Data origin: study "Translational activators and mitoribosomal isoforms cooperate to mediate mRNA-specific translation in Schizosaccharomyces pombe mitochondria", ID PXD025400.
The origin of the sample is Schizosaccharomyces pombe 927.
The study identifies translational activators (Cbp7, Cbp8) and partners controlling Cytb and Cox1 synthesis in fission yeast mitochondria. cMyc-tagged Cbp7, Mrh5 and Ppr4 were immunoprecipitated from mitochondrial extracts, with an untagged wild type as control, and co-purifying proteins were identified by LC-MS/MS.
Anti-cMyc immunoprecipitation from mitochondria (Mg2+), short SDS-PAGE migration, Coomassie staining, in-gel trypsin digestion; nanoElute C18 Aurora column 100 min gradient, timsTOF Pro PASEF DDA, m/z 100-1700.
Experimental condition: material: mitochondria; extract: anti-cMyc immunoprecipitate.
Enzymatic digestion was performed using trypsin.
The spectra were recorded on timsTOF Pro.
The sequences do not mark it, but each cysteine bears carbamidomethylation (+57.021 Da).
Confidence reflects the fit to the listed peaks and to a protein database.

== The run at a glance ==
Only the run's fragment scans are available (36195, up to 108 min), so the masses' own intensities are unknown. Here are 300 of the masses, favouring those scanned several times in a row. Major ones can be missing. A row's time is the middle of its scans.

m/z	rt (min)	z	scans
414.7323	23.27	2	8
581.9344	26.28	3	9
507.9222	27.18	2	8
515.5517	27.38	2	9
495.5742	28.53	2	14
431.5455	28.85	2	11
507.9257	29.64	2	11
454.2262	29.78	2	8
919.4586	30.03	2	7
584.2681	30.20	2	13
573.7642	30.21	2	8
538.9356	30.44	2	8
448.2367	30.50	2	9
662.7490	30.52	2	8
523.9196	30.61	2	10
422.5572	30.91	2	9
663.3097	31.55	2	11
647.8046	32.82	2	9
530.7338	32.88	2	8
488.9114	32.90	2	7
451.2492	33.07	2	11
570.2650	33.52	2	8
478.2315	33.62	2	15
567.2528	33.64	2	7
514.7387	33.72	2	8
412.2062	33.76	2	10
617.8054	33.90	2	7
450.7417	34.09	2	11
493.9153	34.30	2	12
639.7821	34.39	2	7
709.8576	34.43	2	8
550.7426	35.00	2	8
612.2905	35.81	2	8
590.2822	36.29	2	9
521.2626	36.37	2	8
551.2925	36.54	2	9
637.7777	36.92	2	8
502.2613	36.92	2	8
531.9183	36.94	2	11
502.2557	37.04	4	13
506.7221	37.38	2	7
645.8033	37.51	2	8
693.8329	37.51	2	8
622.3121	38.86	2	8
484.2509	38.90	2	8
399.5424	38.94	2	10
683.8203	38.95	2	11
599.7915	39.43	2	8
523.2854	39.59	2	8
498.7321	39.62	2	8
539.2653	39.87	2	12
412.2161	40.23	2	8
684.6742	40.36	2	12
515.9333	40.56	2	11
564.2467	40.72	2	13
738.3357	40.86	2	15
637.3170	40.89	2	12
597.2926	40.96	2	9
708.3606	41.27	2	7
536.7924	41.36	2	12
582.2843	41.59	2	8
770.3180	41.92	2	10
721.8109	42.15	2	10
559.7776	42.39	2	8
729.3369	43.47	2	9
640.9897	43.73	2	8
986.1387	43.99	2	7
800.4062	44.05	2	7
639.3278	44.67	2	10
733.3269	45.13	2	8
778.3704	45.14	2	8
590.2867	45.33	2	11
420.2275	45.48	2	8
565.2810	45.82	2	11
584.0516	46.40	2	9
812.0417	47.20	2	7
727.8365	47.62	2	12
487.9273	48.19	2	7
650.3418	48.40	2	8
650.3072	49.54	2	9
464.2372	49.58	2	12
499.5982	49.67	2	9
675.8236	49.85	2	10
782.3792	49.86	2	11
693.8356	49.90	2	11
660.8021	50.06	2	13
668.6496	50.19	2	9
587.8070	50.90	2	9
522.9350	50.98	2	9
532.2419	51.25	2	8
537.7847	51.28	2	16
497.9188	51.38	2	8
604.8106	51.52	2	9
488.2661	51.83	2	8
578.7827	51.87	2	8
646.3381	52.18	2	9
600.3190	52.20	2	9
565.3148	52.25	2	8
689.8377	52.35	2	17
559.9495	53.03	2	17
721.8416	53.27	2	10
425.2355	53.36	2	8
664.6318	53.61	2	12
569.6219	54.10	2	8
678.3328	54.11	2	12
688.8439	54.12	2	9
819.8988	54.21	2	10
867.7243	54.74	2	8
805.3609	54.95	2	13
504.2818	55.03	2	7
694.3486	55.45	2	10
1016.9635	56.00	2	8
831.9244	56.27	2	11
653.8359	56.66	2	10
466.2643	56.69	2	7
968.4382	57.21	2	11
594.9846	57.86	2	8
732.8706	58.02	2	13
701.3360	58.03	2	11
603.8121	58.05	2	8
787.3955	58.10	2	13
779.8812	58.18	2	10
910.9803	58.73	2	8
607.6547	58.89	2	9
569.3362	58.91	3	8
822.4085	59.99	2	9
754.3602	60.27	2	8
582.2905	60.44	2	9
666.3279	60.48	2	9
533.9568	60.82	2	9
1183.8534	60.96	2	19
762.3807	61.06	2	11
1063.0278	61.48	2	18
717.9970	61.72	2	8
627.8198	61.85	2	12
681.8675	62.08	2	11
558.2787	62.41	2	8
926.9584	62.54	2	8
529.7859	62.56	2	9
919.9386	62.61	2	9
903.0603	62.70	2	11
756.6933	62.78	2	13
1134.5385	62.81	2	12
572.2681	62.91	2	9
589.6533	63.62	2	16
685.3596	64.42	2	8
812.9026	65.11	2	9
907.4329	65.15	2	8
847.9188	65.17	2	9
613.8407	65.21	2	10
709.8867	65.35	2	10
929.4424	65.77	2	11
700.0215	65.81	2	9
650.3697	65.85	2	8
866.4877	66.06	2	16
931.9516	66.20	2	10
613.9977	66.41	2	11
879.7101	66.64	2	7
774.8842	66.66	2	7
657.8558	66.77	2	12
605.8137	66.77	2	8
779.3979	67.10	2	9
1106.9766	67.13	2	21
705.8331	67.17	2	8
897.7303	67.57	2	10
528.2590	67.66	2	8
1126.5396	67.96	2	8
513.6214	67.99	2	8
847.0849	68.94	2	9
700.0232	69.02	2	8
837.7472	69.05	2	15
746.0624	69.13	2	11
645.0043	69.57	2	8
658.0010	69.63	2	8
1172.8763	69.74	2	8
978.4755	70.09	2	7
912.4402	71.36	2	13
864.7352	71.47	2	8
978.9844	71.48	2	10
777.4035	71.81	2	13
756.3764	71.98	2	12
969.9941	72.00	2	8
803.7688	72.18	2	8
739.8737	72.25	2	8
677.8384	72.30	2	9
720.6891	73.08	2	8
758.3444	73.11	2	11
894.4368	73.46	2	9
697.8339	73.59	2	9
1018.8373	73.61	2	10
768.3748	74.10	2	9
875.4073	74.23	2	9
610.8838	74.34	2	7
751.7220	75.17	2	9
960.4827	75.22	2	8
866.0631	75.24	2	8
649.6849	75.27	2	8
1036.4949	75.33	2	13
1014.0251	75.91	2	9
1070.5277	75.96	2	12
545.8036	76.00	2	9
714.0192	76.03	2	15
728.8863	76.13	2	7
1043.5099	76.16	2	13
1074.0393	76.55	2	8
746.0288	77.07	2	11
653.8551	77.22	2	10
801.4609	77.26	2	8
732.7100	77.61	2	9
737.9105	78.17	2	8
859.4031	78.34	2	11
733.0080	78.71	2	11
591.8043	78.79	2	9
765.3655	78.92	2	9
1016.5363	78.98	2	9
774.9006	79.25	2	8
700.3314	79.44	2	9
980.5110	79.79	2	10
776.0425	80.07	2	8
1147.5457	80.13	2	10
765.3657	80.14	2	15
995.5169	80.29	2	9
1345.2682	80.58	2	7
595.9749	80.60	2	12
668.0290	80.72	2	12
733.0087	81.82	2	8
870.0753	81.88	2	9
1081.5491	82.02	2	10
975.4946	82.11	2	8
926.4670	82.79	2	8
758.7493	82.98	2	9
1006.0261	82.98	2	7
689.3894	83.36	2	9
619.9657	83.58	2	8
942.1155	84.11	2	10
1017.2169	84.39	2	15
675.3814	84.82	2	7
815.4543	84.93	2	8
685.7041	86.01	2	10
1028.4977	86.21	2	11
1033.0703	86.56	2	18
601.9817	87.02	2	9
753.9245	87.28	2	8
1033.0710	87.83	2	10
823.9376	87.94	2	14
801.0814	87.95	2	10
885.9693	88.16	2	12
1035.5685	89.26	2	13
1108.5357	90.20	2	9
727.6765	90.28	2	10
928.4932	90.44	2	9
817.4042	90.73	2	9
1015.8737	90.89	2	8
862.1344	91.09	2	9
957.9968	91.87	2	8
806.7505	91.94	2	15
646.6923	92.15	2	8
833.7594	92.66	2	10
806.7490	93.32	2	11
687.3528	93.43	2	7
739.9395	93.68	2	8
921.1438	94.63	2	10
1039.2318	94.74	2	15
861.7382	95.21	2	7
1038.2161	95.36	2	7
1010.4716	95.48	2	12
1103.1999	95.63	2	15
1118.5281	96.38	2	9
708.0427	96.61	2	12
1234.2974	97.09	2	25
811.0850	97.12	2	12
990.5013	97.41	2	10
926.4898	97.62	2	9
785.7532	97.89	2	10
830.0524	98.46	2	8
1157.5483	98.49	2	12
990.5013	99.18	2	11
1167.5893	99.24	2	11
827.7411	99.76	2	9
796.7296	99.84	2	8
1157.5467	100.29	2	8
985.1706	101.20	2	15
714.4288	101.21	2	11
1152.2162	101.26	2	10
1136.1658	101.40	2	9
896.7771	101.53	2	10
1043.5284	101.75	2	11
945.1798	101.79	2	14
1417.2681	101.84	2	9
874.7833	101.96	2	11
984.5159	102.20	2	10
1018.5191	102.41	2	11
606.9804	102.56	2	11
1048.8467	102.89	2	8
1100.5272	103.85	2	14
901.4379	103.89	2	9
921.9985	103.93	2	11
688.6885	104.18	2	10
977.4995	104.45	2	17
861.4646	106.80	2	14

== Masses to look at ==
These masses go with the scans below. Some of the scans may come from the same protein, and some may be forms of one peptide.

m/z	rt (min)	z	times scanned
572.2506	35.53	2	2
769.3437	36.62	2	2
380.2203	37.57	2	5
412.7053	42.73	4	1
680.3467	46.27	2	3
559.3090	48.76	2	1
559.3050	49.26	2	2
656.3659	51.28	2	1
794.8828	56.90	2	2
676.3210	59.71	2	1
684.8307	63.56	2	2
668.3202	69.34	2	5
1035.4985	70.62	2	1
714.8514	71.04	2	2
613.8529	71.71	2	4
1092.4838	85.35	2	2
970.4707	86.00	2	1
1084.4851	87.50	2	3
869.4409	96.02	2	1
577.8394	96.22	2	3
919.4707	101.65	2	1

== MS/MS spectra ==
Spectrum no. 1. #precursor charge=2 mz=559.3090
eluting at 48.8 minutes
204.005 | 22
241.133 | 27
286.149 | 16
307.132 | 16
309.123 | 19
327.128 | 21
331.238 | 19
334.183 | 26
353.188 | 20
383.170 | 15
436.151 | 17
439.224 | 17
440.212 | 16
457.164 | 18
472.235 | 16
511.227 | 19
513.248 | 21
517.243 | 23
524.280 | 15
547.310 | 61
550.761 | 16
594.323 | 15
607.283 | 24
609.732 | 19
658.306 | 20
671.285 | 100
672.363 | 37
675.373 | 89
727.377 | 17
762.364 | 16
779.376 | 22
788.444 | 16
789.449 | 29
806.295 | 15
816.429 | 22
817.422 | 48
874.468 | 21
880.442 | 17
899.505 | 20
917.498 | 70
Peak identities: 331.238 y3 | 547.310 y5 | 675.373 y6 | 788.444 y7 | 917.498 y8
First choice: TVEIQSEIAK [99%]

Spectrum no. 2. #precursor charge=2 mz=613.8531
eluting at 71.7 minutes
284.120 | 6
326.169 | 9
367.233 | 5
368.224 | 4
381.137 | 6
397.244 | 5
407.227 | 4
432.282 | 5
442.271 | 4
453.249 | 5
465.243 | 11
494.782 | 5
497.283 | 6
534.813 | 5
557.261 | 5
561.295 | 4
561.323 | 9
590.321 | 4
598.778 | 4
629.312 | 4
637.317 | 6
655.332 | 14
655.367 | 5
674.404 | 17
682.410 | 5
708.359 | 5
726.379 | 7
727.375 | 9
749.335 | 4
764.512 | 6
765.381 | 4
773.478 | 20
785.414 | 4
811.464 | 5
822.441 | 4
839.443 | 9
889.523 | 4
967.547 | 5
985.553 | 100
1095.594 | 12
Peak identities: 432.282 y4 | 561.323 y5 | 674.404 y6 | 773.478 y7 | 985.553 y9 | 967.547 y9-H2O | 1095.594 y10-H2O | 655.332 int. PDVLET
First choice: LQPDVLETALK [99%]

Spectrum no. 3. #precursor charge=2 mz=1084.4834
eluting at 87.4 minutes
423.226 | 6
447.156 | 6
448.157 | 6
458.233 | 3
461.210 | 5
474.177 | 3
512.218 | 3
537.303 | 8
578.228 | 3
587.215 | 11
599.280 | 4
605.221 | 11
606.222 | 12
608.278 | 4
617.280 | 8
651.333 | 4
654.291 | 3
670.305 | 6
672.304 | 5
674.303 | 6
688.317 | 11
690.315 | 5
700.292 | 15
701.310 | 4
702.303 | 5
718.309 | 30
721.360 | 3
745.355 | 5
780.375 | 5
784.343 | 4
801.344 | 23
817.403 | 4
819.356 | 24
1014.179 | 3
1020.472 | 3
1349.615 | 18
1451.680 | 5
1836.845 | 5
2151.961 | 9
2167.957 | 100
Peak identities: 423.226 y3 | 651.333 y5 | 780.375 y6 | 1349.615 y11 | 1836.845 y16 | 447.156 b4 | 605.221 b6 | 718.309 b7 | 819.356 b8 | 587.215 b6-H2O | 700.292 b7-H2O | 801.344 b8-H2O | 690.315 a7 | 2167.957 parent
First choice: MAEDGTITPEDIDEDIFEK [90%]

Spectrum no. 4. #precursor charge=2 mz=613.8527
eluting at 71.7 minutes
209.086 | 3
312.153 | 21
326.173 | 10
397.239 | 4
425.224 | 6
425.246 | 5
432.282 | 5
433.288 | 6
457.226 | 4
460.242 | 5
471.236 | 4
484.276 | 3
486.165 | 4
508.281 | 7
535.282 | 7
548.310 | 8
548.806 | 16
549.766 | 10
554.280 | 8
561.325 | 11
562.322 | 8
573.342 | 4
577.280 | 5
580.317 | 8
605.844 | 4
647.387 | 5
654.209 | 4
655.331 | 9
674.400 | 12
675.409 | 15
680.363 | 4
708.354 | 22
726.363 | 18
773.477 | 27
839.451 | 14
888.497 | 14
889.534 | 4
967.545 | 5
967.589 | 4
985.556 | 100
Same precursor as scan 2 and at about the same time. Shared peaks include scan 2's y4, y5, y7 and y9.
Peak identities: 432.282 y4 | 561.325 y5 | 773.477 y7 | 888.497 y8 | 985.556 y9 | 967.545 y9-H2O | 484.276 y9-H2O²⁺ | 548.310 y10-H2O²⁺ | 312.153 int. PDV | 457.226 int. DVLE | 554.280 int. PDVLE | 655.331 int. PDVLET
First choice: LQPDVLETALK [99%]

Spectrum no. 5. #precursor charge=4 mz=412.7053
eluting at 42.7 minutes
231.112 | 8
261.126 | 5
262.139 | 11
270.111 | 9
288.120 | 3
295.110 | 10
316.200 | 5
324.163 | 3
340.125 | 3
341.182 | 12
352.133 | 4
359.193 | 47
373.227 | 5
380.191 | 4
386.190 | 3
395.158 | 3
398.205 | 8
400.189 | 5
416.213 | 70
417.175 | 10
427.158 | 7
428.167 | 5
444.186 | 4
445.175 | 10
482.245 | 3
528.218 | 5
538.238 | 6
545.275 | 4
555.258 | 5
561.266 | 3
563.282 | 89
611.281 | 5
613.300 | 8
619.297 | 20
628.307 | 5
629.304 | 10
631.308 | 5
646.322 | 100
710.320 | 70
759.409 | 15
Peak identities: no ion series assigned
First choice: no reliable match

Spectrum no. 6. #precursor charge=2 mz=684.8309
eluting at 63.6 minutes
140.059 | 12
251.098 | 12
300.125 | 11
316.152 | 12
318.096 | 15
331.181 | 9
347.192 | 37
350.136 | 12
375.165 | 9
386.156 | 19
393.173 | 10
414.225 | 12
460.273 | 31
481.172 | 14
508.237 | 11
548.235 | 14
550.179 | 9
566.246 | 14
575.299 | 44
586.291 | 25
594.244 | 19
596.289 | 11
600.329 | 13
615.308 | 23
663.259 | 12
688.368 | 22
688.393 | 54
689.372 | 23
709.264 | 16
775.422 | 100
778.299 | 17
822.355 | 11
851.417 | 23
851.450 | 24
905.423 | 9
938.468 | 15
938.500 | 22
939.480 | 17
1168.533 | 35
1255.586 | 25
Peak identities: 347.192 y3 | 460.273 y4 | 575.299 y5 | 688.393 y6 | 775.422 y7 | 938.468 y8 | 1168.533 y10 | 1255.586 y11 | 316.152 b3 | 594.244 b5 | 663.259 b6-H2O | 566.246 a5 | 318.096 int. SDD
First choice: LSDDYSLDIAEK [99%]

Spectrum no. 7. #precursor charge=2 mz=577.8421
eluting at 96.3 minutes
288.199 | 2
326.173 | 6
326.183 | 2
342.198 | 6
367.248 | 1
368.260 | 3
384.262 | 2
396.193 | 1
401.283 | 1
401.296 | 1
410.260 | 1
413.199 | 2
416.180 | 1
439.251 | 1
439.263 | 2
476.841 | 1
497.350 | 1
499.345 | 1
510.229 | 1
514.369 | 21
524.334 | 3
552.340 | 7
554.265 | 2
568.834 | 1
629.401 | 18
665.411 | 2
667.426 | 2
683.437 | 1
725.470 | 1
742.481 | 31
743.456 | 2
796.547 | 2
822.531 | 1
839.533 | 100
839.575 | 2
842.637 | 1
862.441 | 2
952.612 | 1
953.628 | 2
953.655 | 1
Peak identities: 288.199 y2 | 401.283 y3 | 514.369 y4 | 629.401 y5 | 742.481 y6 | 839.533 y7 | 952.612 y8 | 413.199 b4 | 384.262 y3-NH3 | 497.350 y4-NH3 | 568.834 parent-H2O²⁺ | 342.198 int. LDL | 439.251 int. LPLD | 552.340 int. PLDLL
First choice: DSLPLDLLIR [99%]

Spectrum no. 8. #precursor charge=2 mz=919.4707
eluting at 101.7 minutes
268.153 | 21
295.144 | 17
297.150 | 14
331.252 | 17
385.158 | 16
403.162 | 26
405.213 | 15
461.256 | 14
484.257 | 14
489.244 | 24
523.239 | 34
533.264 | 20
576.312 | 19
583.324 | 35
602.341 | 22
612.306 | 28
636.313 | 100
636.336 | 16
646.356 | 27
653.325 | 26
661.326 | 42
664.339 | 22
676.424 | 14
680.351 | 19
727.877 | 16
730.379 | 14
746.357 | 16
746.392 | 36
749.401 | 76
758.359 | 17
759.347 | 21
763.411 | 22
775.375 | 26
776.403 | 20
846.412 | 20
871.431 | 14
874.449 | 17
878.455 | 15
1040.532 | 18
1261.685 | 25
Peak identities: 295.144 b2 | 523.239 b4 | 636.313 b5 | 749.401 b6 | 1040.532 b8 | 653.325 y6-NH3 | 405.213 int. IQY | 583.324 int. PMLIQ | 746.392 int. PMLIQY
First choice: FFPMLIQYQLQNQPA [90%]

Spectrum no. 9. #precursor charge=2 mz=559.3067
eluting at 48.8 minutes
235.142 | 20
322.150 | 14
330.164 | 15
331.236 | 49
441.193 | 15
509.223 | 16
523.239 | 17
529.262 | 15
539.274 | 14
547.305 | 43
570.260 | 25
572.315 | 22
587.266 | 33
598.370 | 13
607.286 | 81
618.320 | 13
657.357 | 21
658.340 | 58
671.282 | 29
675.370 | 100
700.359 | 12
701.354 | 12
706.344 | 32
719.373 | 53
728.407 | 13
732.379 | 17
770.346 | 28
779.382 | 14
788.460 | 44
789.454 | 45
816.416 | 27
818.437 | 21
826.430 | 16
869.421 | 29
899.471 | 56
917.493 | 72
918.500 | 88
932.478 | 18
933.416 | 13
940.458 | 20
The same precursor as scan 1 and at about the same time. The peaks in common include scan 1's y3, y5, y6, y7 and y8.
Peak identities: 331.236 y3 | 547.305 y5 | 675.370 y6 | 788.460 y7 | 917.493 y8 | 330.164 b3 | 658.340 b6 | 657.357 y6-H2O | 899.471 y8-H2O | 770.346 b7-NH3
First choice: TVEIQSEIAK [99%]

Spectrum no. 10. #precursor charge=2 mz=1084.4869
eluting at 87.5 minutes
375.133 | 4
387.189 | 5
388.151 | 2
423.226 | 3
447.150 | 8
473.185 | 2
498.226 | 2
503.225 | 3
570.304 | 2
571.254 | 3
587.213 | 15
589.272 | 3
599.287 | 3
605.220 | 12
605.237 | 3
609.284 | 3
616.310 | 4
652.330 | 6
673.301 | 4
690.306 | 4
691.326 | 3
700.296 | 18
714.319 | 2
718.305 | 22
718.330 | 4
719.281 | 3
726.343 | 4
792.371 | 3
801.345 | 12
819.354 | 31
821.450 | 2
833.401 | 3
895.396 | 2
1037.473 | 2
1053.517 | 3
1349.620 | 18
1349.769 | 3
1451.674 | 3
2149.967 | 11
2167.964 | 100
The same precursor as scan 3 and at about the same time. Shared peaks include scan 3's b4, b6, b7, b8, y3 and y11.
Peak identities: 423.226 y3 | 895.396 y7 | 1349.620 y11 | 447.150 b4 | 605.220 b6 | 718.305 b7 | 819.354 b8 | 587.213 b6-H2O | 700.296 b7-H2O | 801.345 b8-H2O | 690.306 a7 | 2167.964 parent | 387.189 int. DGTI | 473.185 int. EDID
First choice: MAEDGTITPEDIDEDIFEK [90%]

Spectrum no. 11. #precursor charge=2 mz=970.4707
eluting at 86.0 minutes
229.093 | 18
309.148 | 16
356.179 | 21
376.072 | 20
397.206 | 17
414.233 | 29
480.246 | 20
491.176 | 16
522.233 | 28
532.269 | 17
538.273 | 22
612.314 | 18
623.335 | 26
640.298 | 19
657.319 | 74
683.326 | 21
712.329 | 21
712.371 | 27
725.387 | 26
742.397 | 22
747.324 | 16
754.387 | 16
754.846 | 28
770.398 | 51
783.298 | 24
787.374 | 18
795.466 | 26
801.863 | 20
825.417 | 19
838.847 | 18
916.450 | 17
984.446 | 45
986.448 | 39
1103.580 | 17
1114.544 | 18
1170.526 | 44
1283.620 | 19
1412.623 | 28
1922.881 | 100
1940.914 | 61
Peak identities: 623.335 y5 | 984.446 y8 | 1170.526 y9 | 1283.620 y10 | 1412.623 y11 | 414.233 b4 | 657.319 b6 | 770.398 b7 | 754.846 y12-H2O²⁺ | 397.206 b4-NH3 | 640.298 b6-NH3
First choice: VSNLNEIWCNSFSIEK [90%]

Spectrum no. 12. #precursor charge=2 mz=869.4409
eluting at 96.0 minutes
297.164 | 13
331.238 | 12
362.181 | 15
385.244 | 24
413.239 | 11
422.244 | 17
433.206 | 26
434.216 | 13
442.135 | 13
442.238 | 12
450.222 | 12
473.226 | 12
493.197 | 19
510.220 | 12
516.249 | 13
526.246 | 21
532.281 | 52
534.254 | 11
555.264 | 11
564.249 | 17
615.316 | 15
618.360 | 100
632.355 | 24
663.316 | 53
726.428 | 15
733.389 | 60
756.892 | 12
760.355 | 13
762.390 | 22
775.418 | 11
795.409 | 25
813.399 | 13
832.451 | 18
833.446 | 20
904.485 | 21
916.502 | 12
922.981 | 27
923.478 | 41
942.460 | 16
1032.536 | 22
Peak identities: no ion series assigned
First choice: unassigned

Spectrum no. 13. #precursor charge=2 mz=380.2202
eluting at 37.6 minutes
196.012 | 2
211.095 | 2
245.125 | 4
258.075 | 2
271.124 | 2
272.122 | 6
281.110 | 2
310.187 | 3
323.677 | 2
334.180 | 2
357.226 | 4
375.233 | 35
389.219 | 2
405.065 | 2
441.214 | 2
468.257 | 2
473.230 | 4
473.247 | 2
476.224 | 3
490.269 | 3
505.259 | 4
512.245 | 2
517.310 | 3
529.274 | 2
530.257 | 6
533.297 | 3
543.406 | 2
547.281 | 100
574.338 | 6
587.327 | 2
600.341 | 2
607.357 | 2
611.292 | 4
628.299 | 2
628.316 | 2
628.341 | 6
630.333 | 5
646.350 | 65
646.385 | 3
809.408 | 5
Peak identities: 375.233 y3 | 547.281 y5 | 646.350 y6 | 323.677 y6²⁺ | 245.125 y2-NH3 | 357.226 y3-H2O | 473.230 y4-NH3 | 529.274 y5-H2O | 530.257 y5-NH3 | 628.341 y6-H2O | 272.122 int. VGD
First choice: IVGDLSR [99%]

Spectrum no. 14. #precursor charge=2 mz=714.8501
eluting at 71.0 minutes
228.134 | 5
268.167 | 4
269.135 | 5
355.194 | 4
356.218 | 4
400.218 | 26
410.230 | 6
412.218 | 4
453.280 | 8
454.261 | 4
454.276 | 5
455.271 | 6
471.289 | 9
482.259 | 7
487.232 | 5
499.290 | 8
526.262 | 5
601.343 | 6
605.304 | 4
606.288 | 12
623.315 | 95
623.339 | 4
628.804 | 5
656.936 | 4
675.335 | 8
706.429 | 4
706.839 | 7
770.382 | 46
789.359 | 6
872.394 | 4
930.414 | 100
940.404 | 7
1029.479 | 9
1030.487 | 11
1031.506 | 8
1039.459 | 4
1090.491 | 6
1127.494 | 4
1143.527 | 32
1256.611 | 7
Peak identities: 526.262 y4 | 623.315 y5 | 770.382 y6 | 930.414 y7 | 1029.479 y8 | 1143.527 y9 | 1256.611 y10 | 628.804 y10²⁺ | 400.218 b4 | 499.290 b5 | 605.304 y5-H2O | 606.288 y5-NH3 | 268.167 b3-H2O | 482.259 b5-NH3 | 789.359 b7-NH3 | 228.134 int. LN | 487.232 int. LNVC | 1030.487 y8 iso1
First choice: ATLNVCFPYTSR [99%]

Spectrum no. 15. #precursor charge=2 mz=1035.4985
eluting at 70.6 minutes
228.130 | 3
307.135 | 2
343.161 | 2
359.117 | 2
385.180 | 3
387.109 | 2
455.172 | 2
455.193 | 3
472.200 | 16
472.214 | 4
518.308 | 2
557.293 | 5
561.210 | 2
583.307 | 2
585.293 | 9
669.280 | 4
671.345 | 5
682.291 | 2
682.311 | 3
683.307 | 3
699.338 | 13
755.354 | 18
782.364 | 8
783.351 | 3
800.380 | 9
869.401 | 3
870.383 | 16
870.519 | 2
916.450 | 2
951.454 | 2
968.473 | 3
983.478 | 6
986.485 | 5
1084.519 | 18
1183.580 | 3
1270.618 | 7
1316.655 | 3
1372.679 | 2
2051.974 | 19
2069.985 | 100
Peak identities: 583.307 y5 | 755.354 y7 | 870.383 y8 | 983.478 y9 | 1084.519 y10 | 1183.580 y11 | 1270.618 y12 | 228.130 b2 | 343.161 b3 | 472.200 b4 | 585.293 b5 | 699.338 b6 | 800.380 b7 | 986.485 b9 | 1372.679 b13 | 455.172 b4-NH3 | 682.311 b6-NH3 | 782.364 b7-H2O | 783.351 b7-NH3 | 869.401 b8-H2O | 968.473 b9-H2O | 557.293 a5 | 2069.985 parent | 359.117 int. NDE
First choice: LNDELNTSVTLDGDSSYVK [99%]

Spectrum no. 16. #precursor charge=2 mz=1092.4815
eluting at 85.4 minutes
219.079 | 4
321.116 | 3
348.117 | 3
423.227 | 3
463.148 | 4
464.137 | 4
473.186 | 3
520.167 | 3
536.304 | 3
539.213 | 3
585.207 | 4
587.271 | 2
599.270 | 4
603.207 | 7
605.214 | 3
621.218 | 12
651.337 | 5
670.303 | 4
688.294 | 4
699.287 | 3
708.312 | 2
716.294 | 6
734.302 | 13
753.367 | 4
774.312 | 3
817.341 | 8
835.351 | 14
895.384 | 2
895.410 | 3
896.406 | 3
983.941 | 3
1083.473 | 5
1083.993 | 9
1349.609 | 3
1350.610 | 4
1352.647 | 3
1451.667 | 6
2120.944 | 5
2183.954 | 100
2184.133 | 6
Relative to scan 10, the neutral mass is about 15.99 Da heavier. Shared peaks include scan 10's y3, y7 and y11. Shifted by that mass: that scan's b4 to 463.148, b6 to 621.218, b7 to 734.302, b8 to 835.351.
Peak identities: 423.227 y3 | 536.304 y4 | 651.337 y5 | 895.410 y7 | 1349.609 y11 | 219.079 b2 | 348.117 b3 | 463.148 b4 | 520.167 b5 | 621.218 b6 | 734.302 b7 | 835.351 b8 | 603.207 b6-H2O | 670.303 b7-CH4SO | 716.294 b7-H2O | 817.341 b8-H2O | 1083.473 parent-H2O²⁺ | 2183.954 parent | 473.186 int. EDID | 699.287 int. PEDIDE | 896.406 y7 iso1 | 1350.610 y11 iso1
First choice: M[+15.9949]AEDGTITPEDIDEDIFEK [99%]

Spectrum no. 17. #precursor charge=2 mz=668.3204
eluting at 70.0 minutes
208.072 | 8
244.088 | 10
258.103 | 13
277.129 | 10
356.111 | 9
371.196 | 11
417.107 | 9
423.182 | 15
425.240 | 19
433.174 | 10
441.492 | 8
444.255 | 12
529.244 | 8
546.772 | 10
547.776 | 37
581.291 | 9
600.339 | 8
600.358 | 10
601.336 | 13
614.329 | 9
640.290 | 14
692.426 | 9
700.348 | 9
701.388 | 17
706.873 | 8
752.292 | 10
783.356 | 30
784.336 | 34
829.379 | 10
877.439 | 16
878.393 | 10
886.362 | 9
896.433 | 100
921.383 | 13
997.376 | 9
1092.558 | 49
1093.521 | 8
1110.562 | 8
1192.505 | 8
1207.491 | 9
Peak identities: 581.291 y5 | 783.356 y7 | 896.433 y8 | 1092.558 y10 | 546.772 y10²⁺ | 244.088 b2 | 423.182 b4-NH3 | 425.240 int. PVLD
First choice: NEPVLDSAMFGR [90%]

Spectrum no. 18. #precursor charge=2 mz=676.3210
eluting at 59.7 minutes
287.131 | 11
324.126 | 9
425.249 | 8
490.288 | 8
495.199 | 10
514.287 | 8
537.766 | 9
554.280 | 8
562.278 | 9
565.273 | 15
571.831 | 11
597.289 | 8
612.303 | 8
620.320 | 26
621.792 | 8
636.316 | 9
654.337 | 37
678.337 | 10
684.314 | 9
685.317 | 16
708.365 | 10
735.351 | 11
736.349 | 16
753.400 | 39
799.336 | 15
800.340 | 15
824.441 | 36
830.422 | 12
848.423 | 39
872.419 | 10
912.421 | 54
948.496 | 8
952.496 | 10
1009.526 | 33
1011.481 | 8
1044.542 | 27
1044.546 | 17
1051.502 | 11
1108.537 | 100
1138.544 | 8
Relative to scan 17, this peptide measures about 16.00 Da heavier. Moved by the same mass: that scan's y5 to 597.289, y8 to 912.421, y10 to 1108.537.
Peak identities: 597.289 y5 | 684.314 y6 | 799.336 y7 | 912.421 y8 | 1011.481 y9 | 1108.537 y10 | 848.423 y8-CH4SO | 1044.542 y10-CH4SO | 800.340 y7 iso1
First choice: NEPVLDSAM[+15.9949]FGR [99%]
Further peaks fit a co-eluting peptide: AGNTGQAVAFFNR (2+, m/z 676.84): 654.337 y5 | 753.400 y6 | 824.441 y7 | 952.496 y8

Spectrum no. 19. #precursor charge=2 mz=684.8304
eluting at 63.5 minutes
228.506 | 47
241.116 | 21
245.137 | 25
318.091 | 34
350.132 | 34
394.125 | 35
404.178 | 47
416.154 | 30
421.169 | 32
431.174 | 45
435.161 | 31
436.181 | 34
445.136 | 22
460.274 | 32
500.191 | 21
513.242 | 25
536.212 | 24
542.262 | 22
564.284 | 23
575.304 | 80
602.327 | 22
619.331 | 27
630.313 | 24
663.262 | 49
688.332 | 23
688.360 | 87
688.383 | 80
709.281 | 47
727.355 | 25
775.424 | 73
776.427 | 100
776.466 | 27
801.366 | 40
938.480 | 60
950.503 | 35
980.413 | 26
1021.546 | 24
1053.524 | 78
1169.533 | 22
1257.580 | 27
The same precursor as scan 6 and at about the same time. The peaks in common include scan 6's y4, y5, y6, y7 and y8.
Peak identities: 460.274 y4 | 575.304 y5 | 688.383 y6 | 775.424 y7 | 938.480 y8 | 1053.524 y9 | 431.174 b4 | 663.262 b6-H2O | 318.091 int. SDD | 394.125 int. DDY
First choice: LSDDYSLDIAEK [99%]

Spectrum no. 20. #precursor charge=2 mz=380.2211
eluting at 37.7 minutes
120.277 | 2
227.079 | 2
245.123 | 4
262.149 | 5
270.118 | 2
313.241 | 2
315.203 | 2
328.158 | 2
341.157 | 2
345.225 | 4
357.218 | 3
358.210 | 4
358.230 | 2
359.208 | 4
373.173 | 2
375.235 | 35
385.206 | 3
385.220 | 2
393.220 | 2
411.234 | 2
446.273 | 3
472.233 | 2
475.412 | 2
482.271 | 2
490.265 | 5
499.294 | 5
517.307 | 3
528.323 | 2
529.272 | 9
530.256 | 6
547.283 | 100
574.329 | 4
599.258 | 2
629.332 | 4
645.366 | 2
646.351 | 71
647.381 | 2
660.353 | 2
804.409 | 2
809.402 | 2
The same precursor as scan 13 and at about the same time. Shared peaks include that scan's y3, y5 and y6.
Peak identities: 262.149 y2 | 375.235 y3 | 490.265 y4 | 547.283 y5 | 646.351 y6 | 385.206 b4 | 245.123 y2-NH3 | 357.218 y3-H2O | 358.210 y3-NH3 | 529.272 y5-H2O | 530.256 y5-NH3 | 629.332 y6-NH3 | 373.173 int. GDLS
First choice: IVGDLSR [99%]

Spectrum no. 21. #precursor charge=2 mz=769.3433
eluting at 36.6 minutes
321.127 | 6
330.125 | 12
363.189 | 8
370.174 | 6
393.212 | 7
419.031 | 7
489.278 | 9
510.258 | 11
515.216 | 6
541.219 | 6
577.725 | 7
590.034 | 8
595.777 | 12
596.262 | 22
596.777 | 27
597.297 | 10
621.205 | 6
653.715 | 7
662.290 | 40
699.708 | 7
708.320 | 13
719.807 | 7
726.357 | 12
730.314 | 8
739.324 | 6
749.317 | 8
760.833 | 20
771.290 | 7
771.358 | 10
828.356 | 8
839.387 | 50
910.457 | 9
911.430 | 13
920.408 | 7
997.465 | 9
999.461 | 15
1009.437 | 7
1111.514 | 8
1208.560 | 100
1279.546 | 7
Peak identities: 363.189 y3 | 510.258 y4 | 597.297 y5 | 839.387 y7 | 997.465 y9 | 1111.514 y10 | 1208.560 y11 | 662.290 y12²⁺ | 719.807 y13²⁺ | 330.125 b3 | 541.219 b5 | 708.320 y6-NH3 | 595.777 y11-H2O²⁺ | 596.262 y11-NH3²⁺ | 760.833 parent-NH3²⁺ | 370.174 int. PNSA
First choice: VDDPNSANQSFESK [99%]

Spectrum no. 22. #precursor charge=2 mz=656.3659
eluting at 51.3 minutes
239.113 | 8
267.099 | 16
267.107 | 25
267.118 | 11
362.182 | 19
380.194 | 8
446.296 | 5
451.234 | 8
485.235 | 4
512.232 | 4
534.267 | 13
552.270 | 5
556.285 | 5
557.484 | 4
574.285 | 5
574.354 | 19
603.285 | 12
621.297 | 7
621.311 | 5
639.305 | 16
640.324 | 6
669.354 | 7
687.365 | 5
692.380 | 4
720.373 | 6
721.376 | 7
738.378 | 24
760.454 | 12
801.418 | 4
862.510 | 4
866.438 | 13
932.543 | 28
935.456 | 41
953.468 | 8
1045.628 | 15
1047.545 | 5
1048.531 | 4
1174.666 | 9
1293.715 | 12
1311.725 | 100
Peak identities: 446.296 y4 | 574.354 y5 | 760.454 y7 | 932.543 y9 | 1045.628 y10 | 1174.666 y11 | 267.107 b2 | 380.194 b3 | 451.234 b4 | 552.270 b5 | 639.305 b6 | 738.378 b7 | 866.438 b8 | 953.468 b9 | 362.182 b3-H2O | 534.267 b5-H2O | 621.297 b6-H2O | 720.373 b7-H2O | 935.456 b9-H2O | 1048.531 b10-H2O | 239.113 a2 | 1311.725 parent
First choice: HEIATSVQSIVK [99%]

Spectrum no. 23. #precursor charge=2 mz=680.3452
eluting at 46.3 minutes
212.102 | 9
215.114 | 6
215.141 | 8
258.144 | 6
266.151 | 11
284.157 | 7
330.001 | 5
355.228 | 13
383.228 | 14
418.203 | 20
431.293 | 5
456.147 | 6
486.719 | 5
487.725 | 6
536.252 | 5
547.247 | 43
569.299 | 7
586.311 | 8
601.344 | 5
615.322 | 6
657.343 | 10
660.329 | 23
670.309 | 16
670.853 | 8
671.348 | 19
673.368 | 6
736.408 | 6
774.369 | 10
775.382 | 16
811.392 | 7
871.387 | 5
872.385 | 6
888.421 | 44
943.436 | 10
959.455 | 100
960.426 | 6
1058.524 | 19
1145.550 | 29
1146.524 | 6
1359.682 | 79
Peak identities: 418.203 y4 | 547.247 y5 | 660.329 y6 | 774.369 y7 | 888.421 y8 | 959.455 y9 | 1058.524 y10 | 1145.550 y11 | 215.141 b2 | 586.311 b6 | 215.114 y2-NH3 | 871.387 y8-NH3 | 284.157 b3-H2O | 383.228 b4-H2O | 569.299 b6-NH3 | 671.348 parent-H2O²⁺ | 1359.682 parent | 258.144 int. SVA | 872.385 y8-NH3 iso1
First choice: ITSVANNLEEGGR [99%]

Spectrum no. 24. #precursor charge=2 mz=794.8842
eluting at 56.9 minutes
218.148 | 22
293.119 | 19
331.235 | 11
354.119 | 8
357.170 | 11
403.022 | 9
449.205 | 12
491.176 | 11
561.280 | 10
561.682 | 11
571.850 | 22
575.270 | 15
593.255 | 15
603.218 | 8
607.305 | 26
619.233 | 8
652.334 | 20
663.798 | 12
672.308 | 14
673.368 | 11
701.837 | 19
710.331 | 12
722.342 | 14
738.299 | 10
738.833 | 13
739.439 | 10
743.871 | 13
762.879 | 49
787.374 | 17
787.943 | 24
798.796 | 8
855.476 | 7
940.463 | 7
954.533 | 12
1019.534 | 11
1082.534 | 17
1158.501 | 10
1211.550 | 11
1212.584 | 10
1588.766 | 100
Peak identities: 218.148 y2 | 331.235 y3 | 607.305 b5 | 722.342 b6 | 762.879 parent-CH4SO²⁺ | 1588.766 parent
First choice: SKYEVDM[+15.9949]LM[+15.9949]EIAK [90%]

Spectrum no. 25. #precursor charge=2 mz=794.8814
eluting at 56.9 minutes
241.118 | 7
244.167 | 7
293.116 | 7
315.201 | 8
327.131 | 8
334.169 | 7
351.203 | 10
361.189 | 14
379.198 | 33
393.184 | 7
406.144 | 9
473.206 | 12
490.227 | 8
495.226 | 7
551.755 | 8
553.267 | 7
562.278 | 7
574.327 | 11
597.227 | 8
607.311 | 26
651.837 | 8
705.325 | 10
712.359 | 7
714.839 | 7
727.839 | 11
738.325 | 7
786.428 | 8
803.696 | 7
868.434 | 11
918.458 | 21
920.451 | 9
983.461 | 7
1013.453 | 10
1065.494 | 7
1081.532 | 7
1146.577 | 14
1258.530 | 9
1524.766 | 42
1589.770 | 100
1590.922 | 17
Peak identities: 1081.532 y9 | 379.198 b3 | 607.311 b5 | 1258.530 b10 | 918.458 y8-CH4SO | 1146.577 y10-CH4SO | 361.189 b3-H2O | 490.227 b4-H2O | 1065.494 b9-CH4SO | 351.203 a3
First choice: SKYEVDM[+15.9949]LM[+15.9949]EIAK [90%]

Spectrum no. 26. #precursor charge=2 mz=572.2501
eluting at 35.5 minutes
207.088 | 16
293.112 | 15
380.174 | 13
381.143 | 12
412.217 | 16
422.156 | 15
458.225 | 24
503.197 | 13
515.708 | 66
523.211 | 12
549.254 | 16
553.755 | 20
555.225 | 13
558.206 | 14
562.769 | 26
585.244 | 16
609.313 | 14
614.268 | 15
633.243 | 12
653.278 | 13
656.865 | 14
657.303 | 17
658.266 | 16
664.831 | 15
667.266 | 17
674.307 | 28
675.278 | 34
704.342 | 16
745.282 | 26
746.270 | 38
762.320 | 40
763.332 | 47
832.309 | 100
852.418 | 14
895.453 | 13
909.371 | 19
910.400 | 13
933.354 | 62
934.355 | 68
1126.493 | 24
Peak identities: 585.244 y4 | 745.282 y5 | 832.309 y6 | 933.354 y7 | 515.708 y8²⁺ | 934.355 y7 iso1
First choice: LPTSCSYCR [99%]

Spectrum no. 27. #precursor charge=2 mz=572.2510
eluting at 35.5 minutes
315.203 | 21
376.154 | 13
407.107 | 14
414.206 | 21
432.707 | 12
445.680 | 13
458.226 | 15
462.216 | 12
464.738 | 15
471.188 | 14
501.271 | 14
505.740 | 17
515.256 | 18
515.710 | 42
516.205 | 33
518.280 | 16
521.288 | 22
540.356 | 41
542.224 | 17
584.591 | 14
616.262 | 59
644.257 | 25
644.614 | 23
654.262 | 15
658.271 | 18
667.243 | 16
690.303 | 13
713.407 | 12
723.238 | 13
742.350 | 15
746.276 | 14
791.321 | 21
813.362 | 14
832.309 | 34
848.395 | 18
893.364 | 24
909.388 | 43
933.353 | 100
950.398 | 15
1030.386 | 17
Same precursor as scan 26 and at about the same time. The peaks in common include scan 26's y6, y7 and y8²⁺.
Peak identities: 832.309 y6 | 933.353 y7 | 515.710 y8²⁺
First choice: LPTSCSYCR [90%]

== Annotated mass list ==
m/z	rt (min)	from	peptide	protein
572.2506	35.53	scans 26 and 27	LPTSCSYCR	bzz1
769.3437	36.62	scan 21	VDDPNSANQSFESK	bzz1
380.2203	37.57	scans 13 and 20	IVGDLSR	SPAC4D7.04c
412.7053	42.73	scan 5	unknown	-
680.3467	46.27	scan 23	ITSVANNLEEGGR	bzz1
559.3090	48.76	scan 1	TVEIQSEIAK	bzz1
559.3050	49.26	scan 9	TVEIQSEIAK	bzz1
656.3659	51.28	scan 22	HEIATSVQSIVK	SPAC4D7.04c
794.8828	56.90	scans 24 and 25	SKYEVDM[+15.9949]LM[+15.9949]EIAK	SPAC4D7.04c
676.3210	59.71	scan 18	NEPVLDSAM[+15.9949]FGR	bzz1
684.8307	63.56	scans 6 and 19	LSDDYSLDIAEK	bzz1
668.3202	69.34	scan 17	NEPVLDSAMFGR	bzz1
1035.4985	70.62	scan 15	LNDELNTSVTLDGDSSYVK	bzz1
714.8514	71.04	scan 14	ATLNVCFPYTSR	SPAC4D7.04c
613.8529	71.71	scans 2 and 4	LQPDVLETALK	SPAC4D7.04c
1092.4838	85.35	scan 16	M[+15.9949]AEDGTITPEDIDEDIFEK	SPAC4D7.04c
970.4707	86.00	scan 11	VSNLNEIWCNSFSIEK	bzz1
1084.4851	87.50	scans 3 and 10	MAEDGTITPEDIDEDIFEK	SPAC4D7.04c
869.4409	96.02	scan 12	unknown	-
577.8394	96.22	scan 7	DSLPLDLLIR	SPAC4D7.04c
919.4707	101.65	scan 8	FFPMLIQYQLQNQPA	SPAC4D7.04c

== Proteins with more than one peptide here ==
- Scans 1, 6, 9, 11, 15, 17, 18, 19, 21, 23, 26 and 27: 8 peptides of Protein BZZ1 (bzz1, Q09746). These scans cover residues 107-118, 232-247, 257-278, 344-357, 384-396, 407-415 and 572-590 of its 642 residues.
- Scans 2, 3, 4, 7, 8, 10, 13, 14, 16, 20, 22, 24 and 25: 8 peptides of Dehydrodolichyl diphosphate synthase complex subunit SPAC4D7.04c (SPAC4D7.04c, O14171). These scans cover residues 95-107, 129-146, 157-199, 205-214 and 250-264 of its 264 residues.